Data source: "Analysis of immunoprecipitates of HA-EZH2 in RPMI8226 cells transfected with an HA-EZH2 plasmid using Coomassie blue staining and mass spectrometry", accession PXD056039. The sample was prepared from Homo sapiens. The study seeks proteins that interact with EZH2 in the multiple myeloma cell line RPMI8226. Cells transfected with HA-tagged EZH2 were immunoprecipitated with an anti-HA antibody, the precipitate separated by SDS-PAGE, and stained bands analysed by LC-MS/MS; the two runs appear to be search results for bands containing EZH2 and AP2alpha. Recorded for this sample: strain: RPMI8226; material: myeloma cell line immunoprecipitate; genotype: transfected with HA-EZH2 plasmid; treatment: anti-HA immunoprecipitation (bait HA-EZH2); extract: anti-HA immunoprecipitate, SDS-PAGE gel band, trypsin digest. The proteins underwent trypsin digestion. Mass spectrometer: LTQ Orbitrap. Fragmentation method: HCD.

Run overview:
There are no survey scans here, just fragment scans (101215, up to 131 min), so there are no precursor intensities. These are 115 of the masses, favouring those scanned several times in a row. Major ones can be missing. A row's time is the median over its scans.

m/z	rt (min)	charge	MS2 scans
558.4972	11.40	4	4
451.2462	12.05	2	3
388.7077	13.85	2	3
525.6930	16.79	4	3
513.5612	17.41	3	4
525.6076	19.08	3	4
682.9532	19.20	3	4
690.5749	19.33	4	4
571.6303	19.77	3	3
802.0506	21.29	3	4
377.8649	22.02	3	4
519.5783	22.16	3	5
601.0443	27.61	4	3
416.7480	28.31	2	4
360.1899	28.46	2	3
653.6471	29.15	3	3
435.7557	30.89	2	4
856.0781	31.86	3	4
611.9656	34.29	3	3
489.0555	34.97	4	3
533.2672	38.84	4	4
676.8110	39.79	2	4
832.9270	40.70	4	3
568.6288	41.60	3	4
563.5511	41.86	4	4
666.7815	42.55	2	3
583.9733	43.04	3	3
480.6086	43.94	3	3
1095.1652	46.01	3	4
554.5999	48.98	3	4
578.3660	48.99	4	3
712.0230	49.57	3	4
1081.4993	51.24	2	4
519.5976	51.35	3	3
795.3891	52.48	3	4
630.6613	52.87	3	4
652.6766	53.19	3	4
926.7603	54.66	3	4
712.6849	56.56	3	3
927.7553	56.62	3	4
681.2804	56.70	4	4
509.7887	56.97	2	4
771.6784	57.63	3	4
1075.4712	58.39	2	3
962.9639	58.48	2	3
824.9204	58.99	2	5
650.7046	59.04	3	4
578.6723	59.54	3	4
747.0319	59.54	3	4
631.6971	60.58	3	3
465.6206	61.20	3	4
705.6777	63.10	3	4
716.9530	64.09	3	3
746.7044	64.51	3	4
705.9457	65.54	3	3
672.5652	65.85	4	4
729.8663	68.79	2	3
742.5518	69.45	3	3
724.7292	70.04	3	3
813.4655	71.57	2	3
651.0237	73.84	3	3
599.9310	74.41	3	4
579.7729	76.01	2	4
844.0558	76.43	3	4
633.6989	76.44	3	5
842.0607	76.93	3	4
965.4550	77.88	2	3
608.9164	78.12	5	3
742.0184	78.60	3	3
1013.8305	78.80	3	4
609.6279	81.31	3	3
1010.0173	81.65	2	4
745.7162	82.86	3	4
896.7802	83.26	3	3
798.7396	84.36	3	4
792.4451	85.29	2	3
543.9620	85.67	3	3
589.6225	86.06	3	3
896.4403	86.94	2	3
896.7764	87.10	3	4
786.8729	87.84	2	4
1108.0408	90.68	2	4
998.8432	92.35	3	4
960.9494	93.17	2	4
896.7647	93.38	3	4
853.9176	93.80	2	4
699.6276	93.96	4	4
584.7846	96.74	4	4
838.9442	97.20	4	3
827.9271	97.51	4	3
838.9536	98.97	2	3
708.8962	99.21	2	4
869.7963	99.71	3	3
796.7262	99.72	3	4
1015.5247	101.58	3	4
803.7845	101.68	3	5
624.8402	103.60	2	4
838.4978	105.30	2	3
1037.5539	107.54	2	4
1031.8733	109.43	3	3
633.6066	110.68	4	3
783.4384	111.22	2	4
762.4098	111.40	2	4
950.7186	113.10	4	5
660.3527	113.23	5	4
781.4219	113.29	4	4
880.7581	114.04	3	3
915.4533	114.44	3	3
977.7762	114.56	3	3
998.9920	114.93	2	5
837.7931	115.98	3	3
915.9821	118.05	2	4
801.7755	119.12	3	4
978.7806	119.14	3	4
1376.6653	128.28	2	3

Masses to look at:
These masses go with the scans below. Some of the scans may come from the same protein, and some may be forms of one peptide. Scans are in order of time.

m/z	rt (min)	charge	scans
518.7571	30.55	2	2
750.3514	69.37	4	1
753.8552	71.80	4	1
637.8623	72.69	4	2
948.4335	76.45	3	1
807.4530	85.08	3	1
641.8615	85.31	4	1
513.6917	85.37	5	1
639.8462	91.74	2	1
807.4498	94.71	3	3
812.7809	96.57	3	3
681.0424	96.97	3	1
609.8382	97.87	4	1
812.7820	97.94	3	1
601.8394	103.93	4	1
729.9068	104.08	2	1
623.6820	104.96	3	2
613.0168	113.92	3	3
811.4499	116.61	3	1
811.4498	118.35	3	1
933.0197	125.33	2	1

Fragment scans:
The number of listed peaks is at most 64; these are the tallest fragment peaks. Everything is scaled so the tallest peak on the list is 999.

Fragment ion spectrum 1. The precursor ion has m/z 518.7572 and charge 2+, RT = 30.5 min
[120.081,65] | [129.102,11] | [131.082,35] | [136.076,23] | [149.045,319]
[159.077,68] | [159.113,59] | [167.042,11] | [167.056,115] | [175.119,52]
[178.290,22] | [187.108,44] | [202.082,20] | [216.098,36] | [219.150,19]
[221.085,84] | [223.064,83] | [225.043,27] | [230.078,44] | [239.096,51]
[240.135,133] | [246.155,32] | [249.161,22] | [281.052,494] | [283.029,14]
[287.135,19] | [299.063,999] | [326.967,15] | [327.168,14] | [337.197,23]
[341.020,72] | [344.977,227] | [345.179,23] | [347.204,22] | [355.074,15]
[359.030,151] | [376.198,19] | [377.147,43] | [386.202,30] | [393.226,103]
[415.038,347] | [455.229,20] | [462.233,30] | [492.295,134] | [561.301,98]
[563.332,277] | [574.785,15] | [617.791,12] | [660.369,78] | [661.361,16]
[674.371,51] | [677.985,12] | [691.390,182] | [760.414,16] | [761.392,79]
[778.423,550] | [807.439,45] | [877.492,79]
Peak assignments:
* 120.081 = Imm-F
* 175.119 = y_1
* 202.082 = a_2
* 230.078 = b_2
* 347.204 = y_3
* 377.147 = b_3
* 462.233 = y_4
* 561.301 = y_5
* 660.369 = y_6
* 807.439 = y_7
Rank 1: NDFVVDATR
Certainty: fairly confident
Source protein: Histone-lysine N-methyltransferase EZH2 (EZH2, Q15910) (or a close relative)

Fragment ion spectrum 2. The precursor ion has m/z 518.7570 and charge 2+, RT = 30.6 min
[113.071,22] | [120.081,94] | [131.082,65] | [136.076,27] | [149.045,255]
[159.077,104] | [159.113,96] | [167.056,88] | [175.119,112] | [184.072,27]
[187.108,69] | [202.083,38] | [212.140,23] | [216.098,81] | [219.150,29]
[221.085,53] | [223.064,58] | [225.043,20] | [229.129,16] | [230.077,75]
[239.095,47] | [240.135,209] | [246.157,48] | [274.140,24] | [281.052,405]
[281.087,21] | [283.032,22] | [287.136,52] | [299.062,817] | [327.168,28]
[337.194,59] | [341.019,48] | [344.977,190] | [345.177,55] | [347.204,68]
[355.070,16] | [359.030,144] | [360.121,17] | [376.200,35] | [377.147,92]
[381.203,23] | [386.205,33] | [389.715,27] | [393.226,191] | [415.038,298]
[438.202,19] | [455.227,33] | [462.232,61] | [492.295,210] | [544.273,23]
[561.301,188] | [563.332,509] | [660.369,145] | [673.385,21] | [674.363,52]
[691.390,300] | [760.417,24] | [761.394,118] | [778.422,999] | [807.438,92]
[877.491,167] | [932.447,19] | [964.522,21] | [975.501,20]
The same precursor as scan 1 and at about the same time. The peaks in common include that scan's b_2, b_3, y_1, y_3, y_4, y_5, y_6 and y_7.
Peak assignments:
* 120.081 = Imm-F
* 175.119 = y_1
* 202.083 = a_2
* 230.077 = b_2
* 347.204 = y_3
* 360.121 = b_3-NH3
* 377.147 = b_3
* 462.232 = y_4
* 544.273 = y_5-NH3
* 561.301 = y_5
* 660.369 = y_6
* 807.438 = y_7
Rank 1: NDFVVDATR
Certainty: fairly confident
Source protein: Histone-lysine N-methyltransferase EZH2 (EZH2, Q15910) (or a close relative)

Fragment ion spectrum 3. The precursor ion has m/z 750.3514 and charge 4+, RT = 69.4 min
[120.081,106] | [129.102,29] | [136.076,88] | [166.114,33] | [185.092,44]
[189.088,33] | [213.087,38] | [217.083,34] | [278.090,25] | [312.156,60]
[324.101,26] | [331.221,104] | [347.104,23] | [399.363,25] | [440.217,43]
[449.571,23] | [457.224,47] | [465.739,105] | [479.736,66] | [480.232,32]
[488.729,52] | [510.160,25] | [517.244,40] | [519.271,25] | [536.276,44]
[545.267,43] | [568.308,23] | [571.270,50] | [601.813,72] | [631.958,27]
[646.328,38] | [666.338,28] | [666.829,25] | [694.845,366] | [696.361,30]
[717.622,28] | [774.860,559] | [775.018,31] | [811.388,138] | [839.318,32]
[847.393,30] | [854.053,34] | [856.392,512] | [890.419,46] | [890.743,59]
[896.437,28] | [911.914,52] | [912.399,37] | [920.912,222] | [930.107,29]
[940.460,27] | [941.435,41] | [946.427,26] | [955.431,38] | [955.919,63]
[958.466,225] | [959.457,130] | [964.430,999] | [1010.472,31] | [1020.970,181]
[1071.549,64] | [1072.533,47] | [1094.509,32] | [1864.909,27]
Peak assignments:
* 120.081 = Imm-F
* 136.076 = Imm-Y
* 166.114 = y_2++
* 185.092 = a_2
* 189.088 = internal-SE-CO
* 213.087 = b_2
* 217.083 = internal-SE
* 312.156 = b_3
* 324.101 = internal-YC[+57.0215]
* 331.221 = y_2
* 347.104 = internal-C[+57.0215]GE
* 440.217 = b_4
* 479.736 = b_8++
* 488.729 = y_8++
* 536.276 = b_9++
* 545.267 = y_9++
* 568.308 = b_5
* 571.270 = y_14+++
* 601.813 = y_10++
* 646.328 = y_5
* 666.338 = y_11++
* 694.845 = y_12++
* 774.860 = y_13++
* 811.388 = b_7
* 847.393 = y_14-H2O++
* 856.392 = y_14++
* 911.914 = y_15-H2O++
* 912.399 = y_15-NH3++
* 920.912 = y_15++
* 940.460 = b_8-H2O
* 941.435 = b_8-NH3
* 946.427 = b_16-H2O++
* 955.431 = b_16++
* 955.919 = y_16-NH3++
* 958.466 = b_8
* 964.430 = y_16++
* 1020.970 = y_17++
* 1071.549 = b_9
* 1094.509 = y_18++
Rank 1: DPVQKNEFISEYC[+57.0215]GEIISQDEADRR
Certainty: confident
Source protein: Histone-lysine N-methyltransferase EZH2 (EZH2, Q15910)

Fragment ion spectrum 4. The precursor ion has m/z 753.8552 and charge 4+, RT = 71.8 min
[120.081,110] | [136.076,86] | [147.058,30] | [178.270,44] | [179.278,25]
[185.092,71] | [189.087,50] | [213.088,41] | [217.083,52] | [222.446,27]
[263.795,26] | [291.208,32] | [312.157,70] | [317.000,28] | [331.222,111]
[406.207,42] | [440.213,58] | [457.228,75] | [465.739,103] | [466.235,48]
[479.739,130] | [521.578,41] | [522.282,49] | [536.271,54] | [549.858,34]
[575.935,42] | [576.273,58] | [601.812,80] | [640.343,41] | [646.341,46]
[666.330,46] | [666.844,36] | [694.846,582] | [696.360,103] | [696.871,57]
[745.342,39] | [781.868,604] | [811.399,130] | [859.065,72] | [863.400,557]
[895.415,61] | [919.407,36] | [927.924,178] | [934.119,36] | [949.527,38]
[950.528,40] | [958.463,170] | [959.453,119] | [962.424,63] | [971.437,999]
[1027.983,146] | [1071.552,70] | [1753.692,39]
Against scan 3, this peptide measures about 14.02 Da heavier. Shared peaks include scan 3's b_8, b_8++, b_9, b_9++, y_2, y_10++, y_11++ and y_12++. Shifted by that mass, divided by the ion's charge: that scan's y_13++ to 781.868, y_14++ to 863.400, y_14+++ to 575.935, y_15++ to 927.924, y_16++ to 971.437.
Peak assignments:
* 120.081 = Imm-F
* 136.076 = Imm-Y
* 185.092 = a_2
* 189.087 = internal-SE-CO
* 213.088 = b_2
* 217.083 = internal-SE
* 312.157 = b_3
* 331.222 = y_2
* 406.207 = b_7++
* 440.213 = b_4
* 479.739 = b_8++
* 521.578 = y_13+++
* 536.271 = b_9++
* 575.935 = y_14+++
* 576.273 = y_14+++ 13C
* 601.812 = y_10++
* 666.330 = y_11++
* 694.846 = y_12++
* 781.868 = y_13++
* 811.399 = b_7
* 863.400 = y_14++
* 919.407 = y_15-NH3++
* 927.924 = y_15++
* 934.119 = y_23+++
* 958.463 = b_8
* 962.424 = y_16-H2O++
* 971.437 = y_16++
* 1027.983 = y_17++
* 1071.552 = b_9
Rank 1: DPVQKNEFISEYC[+71.0371]GEIISQDEADRR
Certainty: fairly confident
Source protein: Histone-lysine N-methyltransferase EZH2 (EZH2, Q15910)

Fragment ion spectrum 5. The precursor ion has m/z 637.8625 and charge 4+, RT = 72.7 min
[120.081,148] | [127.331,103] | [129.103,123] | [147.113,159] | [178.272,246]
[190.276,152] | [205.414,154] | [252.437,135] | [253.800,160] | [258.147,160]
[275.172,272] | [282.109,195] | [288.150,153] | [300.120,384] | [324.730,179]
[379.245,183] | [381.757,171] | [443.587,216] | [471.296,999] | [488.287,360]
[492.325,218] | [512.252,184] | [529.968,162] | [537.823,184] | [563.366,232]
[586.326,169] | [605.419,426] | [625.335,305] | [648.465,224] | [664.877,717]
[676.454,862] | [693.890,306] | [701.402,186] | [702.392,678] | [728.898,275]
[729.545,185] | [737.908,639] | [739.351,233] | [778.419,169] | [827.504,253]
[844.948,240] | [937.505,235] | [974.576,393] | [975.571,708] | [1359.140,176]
Peak assignments:
* 120.081 = Imm-F
* 129.103 = y_1-H2O
* 147.113 = y_1
* 258.147 = y_2-NH3
* 275.172 = y_2
* 282.109 = internal-PSD-H2O
* 300.120 = internal-PSD
* 379.245 = b_3
* 471.296 = y_4
* 488.287 = b_9++
* 492.325 = b_4
* 537.823 = b_10++
* 586.326 = y_5
* 605.419 = b_5
* 664.877 = y_11-H2O++
* 676.454 = b_6
* 693.890 = b_13-H2O++
* 702.392 = y_12++
* 728.898 = y_13-H2O++
* 737.908 = y_13++
* 827.504 = y_7
* 844.948 = y_15++
* 974.576 = y_8
* 975.571 = b_9
Rank 1: KHLLLAPSDVAGW[+15.9949]GIFIKDPVQK
Certainty: leaning
Source protein: Histone-lysine N-methyltransferase EZH2 (EZH2, Q15910), if the peptide is right

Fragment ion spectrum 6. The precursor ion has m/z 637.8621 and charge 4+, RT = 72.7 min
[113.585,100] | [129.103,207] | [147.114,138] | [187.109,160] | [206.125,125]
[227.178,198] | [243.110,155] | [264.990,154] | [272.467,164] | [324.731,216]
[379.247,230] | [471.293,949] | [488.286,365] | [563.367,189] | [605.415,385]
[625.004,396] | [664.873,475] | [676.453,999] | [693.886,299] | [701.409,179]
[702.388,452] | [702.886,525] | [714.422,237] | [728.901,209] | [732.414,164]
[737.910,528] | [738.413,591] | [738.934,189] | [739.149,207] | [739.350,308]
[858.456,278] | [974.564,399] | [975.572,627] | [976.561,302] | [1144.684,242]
Peak assignments:
* 129.103 = y_1-H2O
* 147.114 = y_1
* 227.178 = internal-LL
* 379.247 = b_3
* 471.293 = y_4
* 488.286 = b_9++
* 605.415 = b_5
* 625.004 = y_17+++
* 664.873 = y_11-H2O++
* 676.453 = b_6
* 693.886 = b_13-H2O++
* 702.388 = y_12++
* 702.886 = b_13++
* 714.422 = y_6
* 728.901 = y_13-H2O++
* 737.910 = y_13++
* 738.413 = y_13++ 13C
* 974.564 = y_8
* 975.572 = b_9
* 1144.684 = y_10
Rank 1: KHLLLAPSDVAGW[+15.9949]GIFIKDPVQK
Certainty: leaning
Source protein: Histone-lysine N-methyltransferase EZH2 (EZH2, Q15910), if the peptide is right

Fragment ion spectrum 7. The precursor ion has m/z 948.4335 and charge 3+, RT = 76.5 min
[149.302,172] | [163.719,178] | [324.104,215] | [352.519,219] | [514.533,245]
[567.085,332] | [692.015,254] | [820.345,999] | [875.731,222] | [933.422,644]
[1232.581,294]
Peak assignments:
* 820.345 = y_7
* 933.422 = y_8
* 1232.581 = y_11
Rank 1: DPVQKNEFISEYC[+57.0215]GEIISQDEADR at M+1
Certainty: tentative
Source protein: Histone-lysine N-methyltransferase EZH2 (EZH2, Q15910), if the peptide is right

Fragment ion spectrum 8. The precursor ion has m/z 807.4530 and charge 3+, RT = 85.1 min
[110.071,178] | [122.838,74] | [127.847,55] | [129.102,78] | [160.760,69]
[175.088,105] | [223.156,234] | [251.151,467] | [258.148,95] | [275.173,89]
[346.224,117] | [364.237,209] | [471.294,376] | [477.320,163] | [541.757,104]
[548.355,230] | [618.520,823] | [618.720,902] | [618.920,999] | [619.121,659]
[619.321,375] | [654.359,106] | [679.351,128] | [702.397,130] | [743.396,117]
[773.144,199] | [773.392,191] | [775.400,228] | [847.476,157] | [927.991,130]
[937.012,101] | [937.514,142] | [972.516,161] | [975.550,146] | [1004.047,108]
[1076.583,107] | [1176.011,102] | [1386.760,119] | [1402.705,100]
Peak assignments:
* 110.071 = Imm-H
* 129.102 = y_1-H2O
* 223.156 = a_2
* 251.151 = b_2
* 258.148 = y_2-NH3
* 275.173 = y_2
* 346.224 = b_3-H2O
* 364.237 = b_3
* 471.294 = y_4
* 477.320 = b_4
* 548.355 = b_5
* 702.397 = y_12++
* 847.476 = b_8
* 927.991 = y_17-H2O++
* 937.012 = y_17++
* 937.514 = y_17++ 13C
* 972.516 = y_18++
* 1076.583 = y_20-H2O++
* 1386.760 = y_12-NH3
Rank 1: HLLLAPSDVAGW[+15.9949]GIFIKDPVQK
Certainty: doubtful
Source protein: Histone-lysine N-methyltransferase EZH2 (EZH2, Q15910), if the peptide is right

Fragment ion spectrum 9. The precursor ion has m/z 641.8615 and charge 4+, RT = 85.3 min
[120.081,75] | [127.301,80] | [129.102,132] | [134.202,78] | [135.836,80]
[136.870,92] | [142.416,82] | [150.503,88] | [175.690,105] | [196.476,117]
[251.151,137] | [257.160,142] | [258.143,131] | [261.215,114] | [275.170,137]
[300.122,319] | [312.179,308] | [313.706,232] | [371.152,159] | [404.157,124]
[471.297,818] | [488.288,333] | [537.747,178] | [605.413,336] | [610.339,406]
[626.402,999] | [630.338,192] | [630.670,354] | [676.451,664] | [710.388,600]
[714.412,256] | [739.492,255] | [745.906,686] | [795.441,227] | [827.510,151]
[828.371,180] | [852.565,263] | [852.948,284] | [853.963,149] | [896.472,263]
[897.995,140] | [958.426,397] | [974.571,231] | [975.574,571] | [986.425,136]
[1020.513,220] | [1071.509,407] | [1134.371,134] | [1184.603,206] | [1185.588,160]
Peak assignments:
* 120.081 = Imm-F
* 129.102 = y_1-H2O
* 251.151 = internal-HL
* 257.160 = y_2-H2O
* 258.143 = y_2-NH3
* 275.170 = y_2
* 300.122 = internal-PSD
* 404.157 = internal-AGW[+31.9898]G
* 471.297 = y_4
* 488.288 = b_9++
* 605.413 = b_5
* 630.338 = y_17+++
* 630.670 = y_17+++ 13C
* 676.451 = b_6
* 710.388 = y_12++
* 714.412 = y_6
* 745.906 = y_13++
* 795.441 = y_14++
* 827.510 = y_7
* 852.948 = y_15++
* 896.472 = y_16++
* 974.571 = y_8
* 975.574 = b_9
Rank 1: KHLLLAPSDVAGW[+31.9898]GIFIKDPVQK
Certainty: fairly confident
Source protein: Histone-lysine N-methyltransferase EZH2 (EZH2, Q15910)

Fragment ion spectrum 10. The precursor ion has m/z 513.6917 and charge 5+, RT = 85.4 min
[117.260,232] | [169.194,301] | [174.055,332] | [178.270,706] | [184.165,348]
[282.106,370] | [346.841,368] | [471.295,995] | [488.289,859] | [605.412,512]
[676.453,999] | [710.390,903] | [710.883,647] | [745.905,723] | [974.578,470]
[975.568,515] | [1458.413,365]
Peak assignments:
* 471.295 = y_4
* 488.289 = b_9++
* 605.412 = b_5
* 676.453 = b_6
* 710.390 = y_12++
* 710.883 = b_13++
* 745.905 = y_13++
* 974.578 = y_8
* 975.568 = b_9
Rank 1: KHLLLAPSDVAGW[+31.9898]GIFIKDPVQK
Certainty: tentative
Source protein: Histone-lysine N-methyltransferase EZH2 (EZH2, Q15910), if the peptide is right

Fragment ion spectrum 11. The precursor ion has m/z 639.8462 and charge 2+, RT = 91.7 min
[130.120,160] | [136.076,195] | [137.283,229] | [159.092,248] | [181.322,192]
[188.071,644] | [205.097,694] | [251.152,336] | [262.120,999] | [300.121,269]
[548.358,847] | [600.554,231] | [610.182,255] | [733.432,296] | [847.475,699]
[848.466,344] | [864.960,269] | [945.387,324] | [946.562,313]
Peak assignments:
* 159.092 = Imm-W
* 205.097 = y_1
* 251.152 = b_2
* 262.120 = y_2
* 300.121 = internal-PSD
* 548.358 = b_5
* 847.475 = b_8
Rank 1: HLLLAPSDVAGW
Certainty: fairly confident
Source protein: Histone-lysine N-methyltransferase EZH2 (EZH2, Q15910) (or a close relative)

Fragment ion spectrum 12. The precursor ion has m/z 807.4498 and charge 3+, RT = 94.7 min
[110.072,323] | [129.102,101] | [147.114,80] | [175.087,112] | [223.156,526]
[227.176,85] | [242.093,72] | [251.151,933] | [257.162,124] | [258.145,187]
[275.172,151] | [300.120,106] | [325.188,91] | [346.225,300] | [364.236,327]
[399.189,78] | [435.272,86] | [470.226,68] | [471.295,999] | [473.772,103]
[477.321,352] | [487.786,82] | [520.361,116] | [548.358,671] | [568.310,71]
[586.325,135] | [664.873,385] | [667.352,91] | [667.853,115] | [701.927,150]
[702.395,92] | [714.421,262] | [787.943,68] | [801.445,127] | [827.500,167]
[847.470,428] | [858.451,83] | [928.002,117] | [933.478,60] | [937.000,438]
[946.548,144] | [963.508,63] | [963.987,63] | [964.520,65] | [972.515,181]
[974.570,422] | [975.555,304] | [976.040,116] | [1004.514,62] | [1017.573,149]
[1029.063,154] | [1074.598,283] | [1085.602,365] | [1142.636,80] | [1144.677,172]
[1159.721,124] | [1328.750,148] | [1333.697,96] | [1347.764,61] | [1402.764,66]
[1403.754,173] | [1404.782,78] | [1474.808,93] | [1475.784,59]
Compared with scan 11, the neutral mass is about 1141.65 Da heavier. Recurring here: scan 11's b_2, b_5 and b_8.
Peak assignments:
* 110.072 = Imm-H
* 129.102 = y_1-H2O
* 147.114 = y_1
* 223.156 = a_2
* 227.176 = internal-LL
* 251.151 = b_2
* 257.162 = y_2-H2O
* 258.145 = y_2-NH3
* 275.172 = y_2
* 300.120 = internal-PSD
* 325.188 = internal-PVQ
* 346.225 = b_3-H2O
* 364.236 = b_3
* 399.189 = internal-PSDV
* 470.226 = internal-PSDVA
* 471.295 = y_4
* 473.772 = b_9++
* 477.321 = b_4
* 487.786 = y_8++
* 520.361 = a_5
* 548.358 = b_5
* 568.310 = y_5-H2O
* 586.325 = y_5
* 664.873 = y_11-H2O++
* 667.352 = b_13++
* 667.853 = b_13++ 13C
* 702.395 = y_12++
* 714.421 = y_6
* 801.445 = precursor-H2O+++
* 827.500 = y_7
* 847.470 = b_8
* 928.002 = y_17-H2O++
* 937.000 = y_17++
* 946.548 = b_9
* 963.508 = y_18-H2O++
* 972.515 = y_18++
* 974.570 = y_8
* 1017.573 = b_10
* 1029.063 = y_19++
* 1074.598 = b_11
* 1085.602 = y_20++
* 1144.677 = y_10
* 1328.750 = y_11-H2O
* 1333.697 = b_13
* 1474.808 = y_13
Rank 1: HLLLAPSDVAGW[+15.9949]GIFIKDPVQK
Certainty: fairly confident
Source protein: Histone-lysine N-methyltransferase EZH2 (EZH2, Q15910)

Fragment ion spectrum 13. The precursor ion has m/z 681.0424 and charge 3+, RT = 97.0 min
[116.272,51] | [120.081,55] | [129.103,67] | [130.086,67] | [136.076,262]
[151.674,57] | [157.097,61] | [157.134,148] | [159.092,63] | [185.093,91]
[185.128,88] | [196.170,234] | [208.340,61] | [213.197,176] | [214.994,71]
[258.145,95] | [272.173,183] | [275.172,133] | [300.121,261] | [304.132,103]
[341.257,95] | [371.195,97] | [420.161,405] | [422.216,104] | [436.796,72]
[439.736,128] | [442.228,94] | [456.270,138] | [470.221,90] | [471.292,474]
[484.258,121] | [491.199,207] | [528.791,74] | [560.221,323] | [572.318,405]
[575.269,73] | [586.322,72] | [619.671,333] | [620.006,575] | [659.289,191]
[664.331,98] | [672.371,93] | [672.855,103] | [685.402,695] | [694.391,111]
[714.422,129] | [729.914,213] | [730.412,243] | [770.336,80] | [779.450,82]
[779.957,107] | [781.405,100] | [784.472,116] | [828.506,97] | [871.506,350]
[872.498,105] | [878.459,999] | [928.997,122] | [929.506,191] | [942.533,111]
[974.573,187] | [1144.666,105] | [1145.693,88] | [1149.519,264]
Against scan 12, this peptide measures about 379.22 Da lighter. The peaks in common include scan 12's y_2, y_4, y_5, y_6, y_8 and y_10.
Peak assignments:
* 120.081 = Imm-F
* 129.103 = y_1-H2O
* 130.086 = y_1-NH3
* 157.134 = a_2
* 159.092 = Imm-W
* 185.128 = b_2
* 258.145 = y_2-NH3
* 275.172 = y_2
* 471.292 = y_4
* 586.322 = y_5
* 619.671 = y_17+++
* 620.006 = y_17+++ 13C
* 694.391 = y_12++
* 714.422 = y_6
* 729.914 = y_13++
* 730.412 = y_13++ 13C
* 779.450 = y_14++
* 779.957 = y_14++ 13C
* 928.997 = y_17++
* 929.506 = y_17++ 13C
* 974.573 = y_8
* 1144.666 = y_10
Rank 1: LAPSDVAGWGIFIKDPVQK
Certainty: confident
Source protein: Histone-lysine N-methyltransferase EZH2 (EZH2, Q15910)

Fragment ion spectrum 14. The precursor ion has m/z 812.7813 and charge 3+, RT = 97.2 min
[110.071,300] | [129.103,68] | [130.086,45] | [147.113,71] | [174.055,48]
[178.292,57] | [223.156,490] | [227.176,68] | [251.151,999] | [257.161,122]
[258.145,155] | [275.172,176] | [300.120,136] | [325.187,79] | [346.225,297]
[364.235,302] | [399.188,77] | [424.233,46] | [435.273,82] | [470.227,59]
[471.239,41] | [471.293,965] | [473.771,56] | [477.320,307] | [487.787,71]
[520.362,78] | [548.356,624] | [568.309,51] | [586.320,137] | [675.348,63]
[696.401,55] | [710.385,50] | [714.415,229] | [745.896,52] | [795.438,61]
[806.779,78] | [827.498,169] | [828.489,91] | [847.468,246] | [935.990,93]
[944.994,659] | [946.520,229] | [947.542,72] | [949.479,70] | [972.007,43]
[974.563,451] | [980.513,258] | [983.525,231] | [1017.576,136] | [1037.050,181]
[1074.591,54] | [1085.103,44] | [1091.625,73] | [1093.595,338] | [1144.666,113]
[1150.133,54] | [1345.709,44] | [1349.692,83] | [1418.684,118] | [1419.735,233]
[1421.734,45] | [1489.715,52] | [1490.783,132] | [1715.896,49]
Compared with scan 9, the neutral mass is about 128.09 Da lighter. Shared peaks include that scan's y_2, y_4, y_6, y_7, y_8, y_12++, y_13++ and y_14++. Moved by the same mass, divided by the ion's charge: that scan's b_5 to 477.320 (b_4 here), b_6 to 548.356 (b_5 here), b_9 to 847.468 (b_8 here), b_9++ to 424.233 (b_8++ here).
Peak assignments:
* 110.071 = Imm-H
* 129.103 = y_1-H2O
* 130.086 = y_1-NH3
* 147.113 = y_1
* 223.156 = a_2
* 227.176 = internal-LL
* 251.151 = b_2
* 257.161 = y_2-H2O
* 258.145 = y_2-NH3
* 275.172 = y_2
* 300.120 = internal-PSD
* 325.187 = internal-PVQ
* 346.225 = b_3-H2O
* 364.235 = b_3
* 399.188 = internal-PSDV
* 424.233 = b_8++
* 470.227 = internal-PSDVA
* 471.293 = y_4
* 473.771 = b_9++
* 477.320 = b_4
* 487.787 = y_8++
* 520.362 = a_5
* 548.356 = b_5
* 568.309 = y_5-H2O
* 586.320 = y_5
* 675.348 = b_13++
* 696.401 = y_6-H2O
* 710.385 = y_12++
* 714.415 = y_6
* 745.896 = y_13++
* 795.438 = y_14++
* 806.779 = precursor-H2O+++
* 827.498 = y_7
* 847.468 = b_8
* 935.990 = y_17-H2O++
* 944.994 = y_17++
* 972.007 = y_18-NH3++
* 974.563 = y_8
* 980.513 = y_18++
* 983.525 = b_18++
* 1017.576 = b_10
* 1037.050 = y_19++
* 1074.591 = b_11
* 1093.595 = y_20++
* 1144.666 = y_10
* 1150.133 = y_21++
* 1345.709 = y_11-NH3
* 1349.692 = b_13
Rank 1: HLLLAPSDVAGW[+31.9898]GIFIKDPVQK
Certainty: fairly confident
Source protein: Histone-lysine N-methyltransferase EZH2 (EZH2, Q15910)

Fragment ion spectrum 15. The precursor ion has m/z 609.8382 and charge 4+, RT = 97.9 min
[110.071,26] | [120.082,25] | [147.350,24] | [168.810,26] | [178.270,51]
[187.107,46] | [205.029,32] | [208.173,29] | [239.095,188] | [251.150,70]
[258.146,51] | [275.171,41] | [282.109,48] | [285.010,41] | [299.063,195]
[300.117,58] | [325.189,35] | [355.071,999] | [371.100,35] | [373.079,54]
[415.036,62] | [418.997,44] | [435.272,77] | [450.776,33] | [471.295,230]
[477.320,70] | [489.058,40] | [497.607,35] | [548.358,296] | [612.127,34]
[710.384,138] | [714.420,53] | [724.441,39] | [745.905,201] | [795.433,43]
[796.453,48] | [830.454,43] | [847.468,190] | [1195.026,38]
Peak assignments:
* 110.071 = Imm-H
* 120.082 = Imm-F
* 251.150 = b_2
* 258.146 = y_2-NH3
* 275.171 = y_2
* 282.109 = internal-PSD-H2O
* 300.117 = internal-PSD
* 325.189 = internal-PVQ
* 471.295 = y_4
* 477.320 = b_4
* 497.607 = y_13+++
* 548.358 = b_5
* 710.384 = y_12++
* 714.420 = y_6
* 745.905 = y_13++
* 795.433 = y_14++
* 847.468 = b_8
Rank 1: HLLLAPSDVAGW[+31.9898]GIFIKDPVQK
Certainty: doubtful
Source protein: Histone-lysine N-methyltransferase EZH2 (EZH2, Q15910), if the peptide is right

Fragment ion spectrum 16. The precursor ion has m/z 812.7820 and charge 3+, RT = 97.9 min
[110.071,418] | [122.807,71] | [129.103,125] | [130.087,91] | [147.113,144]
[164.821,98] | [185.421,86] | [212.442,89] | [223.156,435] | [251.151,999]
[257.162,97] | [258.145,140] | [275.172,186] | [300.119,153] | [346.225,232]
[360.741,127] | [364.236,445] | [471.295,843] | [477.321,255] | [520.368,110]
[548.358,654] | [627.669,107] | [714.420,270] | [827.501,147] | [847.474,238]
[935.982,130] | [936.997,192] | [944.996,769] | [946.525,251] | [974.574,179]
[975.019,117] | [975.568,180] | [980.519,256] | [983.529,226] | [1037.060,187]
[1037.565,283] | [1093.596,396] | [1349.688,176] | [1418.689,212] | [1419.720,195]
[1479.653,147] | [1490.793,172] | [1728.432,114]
Same precursor as scan 14. The peaks in common include scan 14's y_4, y_6, y_7, y_8, y_17++, y_18++, y_19++ and y_20++.
Peak assignments:
* 110.071 = Imm-H
* 129.103 = y_1-H2O
* 130.087 = y_1-NH3
* 147.113 = y_1
* 223.156 = a_2
* 251.151 = b_2
* 257.162 = y_2-H2O
* 258.145 = y_2-NH3
* 275.172 = y_2
* 300.119 = internal-PSD
* 346.225 = b_3-H2O
* 364.236 = b_3
* 471.295 = y_4
* 477.321 = b_4
* 548.358 = b_5
* 714.420 = y_6
* 827.501 = y_7
* 847.474 = b_8
* 944.996 = y_17++
* 974.574 = y_8
* 975.019 = b_18-NH3++
* 980.519 = y_18++
* 983.529 = b_18++
* 1037.060 = y_19++
* 1037.565 = y_19++ 13C
* 1093.596 = y_20++
* 1349.688 = b_13
* 1490.793 = y_13
Rank 1: HLLLAPSDVAGW[+31.9898]GIFIKDPVQK
Certainty: fairly confident
Source protein: Histone-lysine N-methyltransferase EZH2 (EZH2, Q15910)

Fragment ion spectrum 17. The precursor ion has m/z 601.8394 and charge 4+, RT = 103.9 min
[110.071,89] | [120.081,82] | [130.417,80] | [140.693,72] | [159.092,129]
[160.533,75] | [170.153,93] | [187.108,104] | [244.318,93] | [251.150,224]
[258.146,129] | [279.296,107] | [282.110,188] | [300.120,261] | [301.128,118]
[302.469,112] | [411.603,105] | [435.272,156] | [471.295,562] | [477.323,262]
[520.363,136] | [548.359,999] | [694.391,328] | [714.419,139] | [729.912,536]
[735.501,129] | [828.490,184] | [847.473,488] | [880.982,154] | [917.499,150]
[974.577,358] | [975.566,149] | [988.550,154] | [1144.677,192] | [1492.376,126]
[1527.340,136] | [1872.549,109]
Compared with scan 12, this peptide measures about 16.00 Da lighter. Recurring here: that scan's b_2, b_4, b_5, b_8, y_4, y_6, y_8 and y_10. Moved by the same mass, divided by the ion's charge: that scan's y_12++ to 694.391.
Peak assignments:
* 110.071 = Imm-H
* 120.081 = Imm-F
* 159.092 = Imm-W
* 251.150 = b_2
* 258.146 = y_2-NH3
* 282.110 = internal-PSD-H2O
* 300.120 = internal-PSD
* 471.295 = y_4
* 477.323 = b_4
* 520.363 = a_5
* 548.359 = b_5
* 694.391 = y_12++
* 714.419 = y_6
* 729.912 = y_13++
* 847.473 = b_8
* 974.577 = y_8
* 1144.677 = y_10
Rank 1: HLLLAPSDVAGWGIFIKDPVQK
Certainty: fairly confident
Source protein: Histone-lysine N-methyltransferase EZH2 (EZH2, Q15910)

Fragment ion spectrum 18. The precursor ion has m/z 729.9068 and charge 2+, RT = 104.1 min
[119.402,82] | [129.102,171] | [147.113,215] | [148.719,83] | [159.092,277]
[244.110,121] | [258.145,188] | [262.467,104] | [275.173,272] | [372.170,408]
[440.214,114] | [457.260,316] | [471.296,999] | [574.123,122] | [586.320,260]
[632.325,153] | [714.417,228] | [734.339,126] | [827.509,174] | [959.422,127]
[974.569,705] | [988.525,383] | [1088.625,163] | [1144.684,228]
Relative to scan 13, this peptide measures about 582.31 Da lighter. Shared peaks include scan 13's y_2, y_4, y_5, y_6, y_8 and y_10.
Peak assignments:
* 129.102 = y_1-H2O
* 147.113 = y_1
* 159.092 = Imm-W
* 244.110 = internal-GW
* 258.145 = y_2-NH3
* 275.173 = y_2
* 372.170 = b_4
* 440.214 = internal-DPVQ
* 471.296 = y_4
* 586.320 = y_5
* 632.325 = b_6
* 714.417 = y_6
* 827.509 = y_7
* 974.569 = y_8
* 988.525 = b_9
* 1144.684 = y_10
Rank 1: AGWGIFIKDPVQK
Certainty: confident
Source protein: Histone-lysine N-methyltransferase EZH2 (EZH2, Q15910)

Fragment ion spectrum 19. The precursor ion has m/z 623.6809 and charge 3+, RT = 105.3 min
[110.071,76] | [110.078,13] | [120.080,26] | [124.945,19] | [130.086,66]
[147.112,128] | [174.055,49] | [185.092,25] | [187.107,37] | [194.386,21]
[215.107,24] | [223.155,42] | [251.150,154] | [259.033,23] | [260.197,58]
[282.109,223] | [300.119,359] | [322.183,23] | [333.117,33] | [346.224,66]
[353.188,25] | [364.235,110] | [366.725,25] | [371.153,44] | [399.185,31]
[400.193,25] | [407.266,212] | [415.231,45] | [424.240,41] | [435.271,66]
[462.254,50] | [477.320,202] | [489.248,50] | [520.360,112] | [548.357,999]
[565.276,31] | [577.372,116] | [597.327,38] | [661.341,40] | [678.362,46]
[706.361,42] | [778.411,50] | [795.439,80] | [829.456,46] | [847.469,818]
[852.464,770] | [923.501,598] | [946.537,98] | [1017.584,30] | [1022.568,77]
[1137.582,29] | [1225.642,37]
Compared with scan 14, the neutral mass is about 567.30 Da lighter. Recurring here: scan 14's b_2, b_3, b_4, b_5, b_8, b_8++, b_10 and y_1. Shifted by that mass, divided by the ion's charge: scan 14's y_7 to 260.197 (y_2 here), y_8 to 407.266 (y_3 here), y_10 to 577.372 (y_5 here), y_13++ to 462.254 (y_8++ here), y_17++ to 661.341 (y_12++ here).
Peak assignments:
* 110.071 = Imm-H
* 120.080 = Imm-F
* 130.086 = y_1-NH3
* 147.112 = y_1
* 185.092 = internal-PS
* 223.155 = a_2
* 251.150 = b_2
* 260.197 = y_2
* 282.109 = internal-PSD-H2O
* 300.119 = internal-PSD
* 333.117 = internal-GW[+31.9898]G
* 346.224 = b_3-H2O
* 364.235 = b_3
* 366.725 = b_7++
* 407.266 = y_3
* 415.231 = b_8-H2O++
* 424.240 = b_8++
* 462.254 = y_8++
* 477.320 = b_4
* 520.360 = a_5
* 548.357 = b_5
* 577.372 = y_5
* 661.341 = y_12++
* 778.411 = y_6-NH3
* 795.439 = y_6
* 829.456 = b_8-H2O
* 847.469 = b_8
* 852.464 = y_7
* 923.501 = y_8
* 946.537 = b_9
* 1017.584 = b_10
* 1022.568 = y_9
Rank 1: HLLLAPSDVAGW[+31.9898]GIFIK
Certainty: fairly confident
Source protein: Histone-lysine N-methyltransferase EZH2 (EZH2, Q15910)

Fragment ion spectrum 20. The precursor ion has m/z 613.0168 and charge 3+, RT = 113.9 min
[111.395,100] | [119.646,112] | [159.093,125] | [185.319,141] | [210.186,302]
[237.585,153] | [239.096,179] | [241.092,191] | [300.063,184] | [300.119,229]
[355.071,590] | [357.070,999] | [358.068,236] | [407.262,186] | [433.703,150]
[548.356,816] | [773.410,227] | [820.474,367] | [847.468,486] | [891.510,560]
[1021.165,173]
Compared with scan 19, the neutral mass is about 31.99 Da lighter. Shared peaks include scan 19's b_5, b_8 and y_3. Moved by the same mass: scan 19's y_7 to 820.474, y_8 to 891.510.
Peak assignments:
* 159.093 = Imm-W
* 300.119 = internal-PSD
* 407.262 = y_3
* 548.356 = b_5
* 820.474 = y_7
* 847.468 = b_8
* 891.510 = y_8
Rank 1: HLLLAPSDVAGWGIFIK
Certainty: fairly confident
Source protein: Histone-lysine N-methyltransferase EZH2 (EZH2, Q15910)

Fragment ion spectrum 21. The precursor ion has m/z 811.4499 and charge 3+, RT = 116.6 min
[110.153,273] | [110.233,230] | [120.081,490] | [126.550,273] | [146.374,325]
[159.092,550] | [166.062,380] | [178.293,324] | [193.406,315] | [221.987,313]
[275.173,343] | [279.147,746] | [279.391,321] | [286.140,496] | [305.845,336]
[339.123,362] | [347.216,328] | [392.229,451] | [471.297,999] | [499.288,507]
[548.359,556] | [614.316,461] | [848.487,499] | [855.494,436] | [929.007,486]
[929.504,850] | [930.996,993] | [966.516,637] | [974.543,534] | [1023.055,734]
Peak assignments:
* 120.081 = Imm-F
* 159.092 = Imm-W
* 166.062 = b_1
* 275.173 = y_2
* 279.147 = b_2
* 286.140 = internal-DVA
* 392.229 = b_3
* 471.297 = y_4
* 929.007 = y_17++
* 929.504 = y_17++ 13C
* 974.543 = b_9
Rank 1: [+27.9949]-HLLLAPSDVAGWGIFIKDPVQK
Certainty: tentative
Source protein: Histone-lysine N-methyltransferase EZH2 (EZH2, Q15910), if the peptide is right

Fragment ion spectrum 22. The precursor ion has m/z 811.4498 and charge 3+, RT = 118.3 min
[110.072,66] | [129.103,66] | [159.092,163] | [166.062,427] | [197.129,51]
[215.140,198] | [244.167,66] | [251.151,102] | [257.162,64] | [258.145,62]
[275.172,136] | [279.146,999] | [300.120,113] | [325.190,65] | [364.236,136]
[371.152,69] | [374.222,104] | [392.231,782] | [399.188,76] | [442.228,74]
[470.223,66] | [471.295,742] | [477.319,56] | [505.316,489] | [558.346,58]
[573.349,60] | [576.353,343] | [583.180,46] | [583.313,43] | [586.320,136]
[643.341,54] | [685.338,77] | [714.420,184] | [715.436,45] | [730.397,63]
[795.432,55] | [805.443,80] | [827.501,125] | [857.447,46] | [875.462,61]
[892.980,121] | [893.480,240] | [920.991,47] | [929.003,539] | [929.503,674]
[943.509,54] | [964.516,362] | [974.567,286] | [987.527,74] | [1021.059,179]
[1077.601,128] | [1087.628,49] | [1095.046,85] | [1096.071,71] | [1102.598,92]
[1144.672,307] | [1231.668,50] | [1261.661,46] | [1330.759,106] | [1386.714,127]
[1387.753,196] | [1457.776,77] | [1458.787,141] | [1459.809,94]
Relative to scan 17, this peptide measures about 28.00 Da heavier. Recurring here: that scan's y_4, y_6, y_8 and y_10. Moved by the same mass: that scan's b_2 to 279.146, b_4 to 505.316, b_5 to 576.353, b_8 to 875.462.
Peak assignments:
* 110.072 = Imm-H
* 129.103 = y_1-H2O
* 159.092 = Imm-W
* 166.062 = b_1
* 197.129 = internal-PV
* 251.151 = a_2
* 257.162 = y_2-H2O
* 258.145 = y_2-NH3
* 275.172 = y_2
* 279.146 = b_2
* 300.120 = internal-PSD
* 325.190 = internal-PVQ
* 364.236 = a_3
* 374.222 = b_3-H2O
* 392.231 = b_3
* 399.188 = internal-PSDV
* 470.223 = internal-PSDVA
* 471.295 = y_4
* 477.319 = a_4
* 505.316 = b_4
* 558.346 = b_5-H2O
* 576.353 = b_5
* 586.320 = y_5
* 714.420 = y_6
* 805.443 = precursor-H2O+++
* 827.501 = y_7
* 857.447 = b_8-H2O
* 875.462 = b_8
* 929.003 = y_17++
* 929.503 = y_17++ 13C
* 964.516 = y_18++
* 974.567 = y_8
* 1021.059 = y_19++
* 1077.601 = y_20++
* 1102.598 = b_11
* 1144.672 = y_10
* 1330.759 = y_11
* 1458.787 = b_14
Rank 1: [+27.9949]-HLLLAPSDVAGWGIFIKDPVQK
Certainty: fairly confident
Source protein: Histone-lysine N-methyltransferase EZH2 (EZH2, Q15910)

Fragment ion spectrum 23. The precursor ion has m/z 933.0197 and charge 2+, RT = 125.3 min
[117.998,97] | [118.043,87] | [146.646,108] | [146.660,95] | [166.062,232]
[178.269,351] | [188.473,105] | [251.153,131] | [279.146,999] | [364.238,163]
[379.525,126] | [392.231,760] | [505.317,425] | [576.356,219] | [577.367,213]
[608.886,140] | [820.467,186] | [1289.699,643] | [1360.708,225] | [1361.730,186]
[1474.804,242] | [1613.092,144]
Peak assignments:
* 166.062 = b_1
* 251.153 = a_2
* 279.146 = b_2
* 364.238 = a_3
* 392.231 = b_3
* 505.317 = b_4
* 576.356 = b_5
* 577.367 = y_5
* 820.467 = y_7
* 1289.699 = y_12
* 1360.708 = y_13
Rank 1: [+27.9949]-HLLLAPSDVAGWGIFIK
Certainty: tentative
Source protein: Histone-lysine N-methyltransferase EZH2 (EZH2, Q15910), if the peptide is right

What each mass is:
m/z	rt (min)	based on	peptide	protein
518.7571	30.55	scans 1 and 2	NDFVVDATR	EZH2 (or a close relative)
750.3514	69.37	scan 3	DPVQKNEFISEYC[+57.0215]GEIISQDEADRR	EZH2
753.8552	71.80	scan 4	DPVQKNEFISEYC[+71.0371]GEIISQDEADRR	EZH2
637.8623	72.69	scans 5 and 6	KHLLLAPSDVAGW[+15.9949]GIFIKDPVQK (uncertain)	EZH2, if the peptide is right
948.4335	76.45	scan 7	DPVQKNEFISEYC[+57.0215]GEIISQDEADR at M+1 (uncertain)	EZH2, if the peptide is right
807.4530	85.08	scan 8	HLLLAPSDVAGW[+15.9949]GIFIKDPVQK (only a guess)	EZH2, if the peptide is right
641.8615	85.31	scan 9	KHLLLAPSDVAGW[+31.9898]GIFIKDPVQK	EZH2
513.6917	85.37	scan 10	KHLLLAPSDVAGW[+31.9898]GIFIKDPVQK (only a guess)	EZH2, if the peptide is right
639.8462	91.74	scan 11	HLLLAPSDVAGW	EZH2 (or a close relative)
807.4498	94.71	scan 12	HLLLAPSDVAGW[+15.9949]GIFIKDPVQK	EZH2
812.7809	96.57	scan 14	HLLLAPSDVAGW[+31.9898]GIFIKDPVQK	EZH2
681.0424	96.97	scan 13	LAPSDVAGWGIFIKDPVQK	EZH2
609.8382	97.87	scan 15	HLLLAPSDVAGW[+31.9898]GIFIKDPVQK (only a guess)	EZH2, if the peptide is right
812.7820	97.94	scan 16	HLLLAPSDVAGW[+31.9898]GIFIKDPVQK	EZH2
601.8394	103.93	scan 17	HLLLAPSDVAGWGIFIKDPVQK	EZH2
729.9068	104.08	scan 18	AGWGIFIKDPVQK	EZH2
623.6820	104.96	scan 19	HLLLAPSDVAGW[+31.9898]GIFIK	EZH2
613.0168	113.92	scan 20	HLLLAPSDVAGWGIFIK	EZH2
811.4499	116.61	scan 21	[+27.9949]-HLLLAPSDVAGWGIFIKDPVQK (only a guess)	EZH2, if the peptide is right
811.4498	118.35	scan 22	[+27.9949]-HLLLAPSDVAGWGIFIKDPVQK	EZH2
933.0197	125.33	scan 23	[+27.9949]-HLLLAPSDVAGWGIFIK (only a guess)	EZH2, if the peptide is right

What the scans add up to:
- Scans 1, 2, 3, 4, 9, 11, 12, 13, 14, 16, 17, 18, 19, 20 and 22: 8 peptides of Histone-lysine N-methyltransferase EZH2 (EZH2, Q15910). These scans cover residues 612-654 and 671-679 of its 746 residues. 2 of the peptides could also come from a close relative. Scans 5, 6, 7, 8, 10, 15, 21 and 23 may belong here too.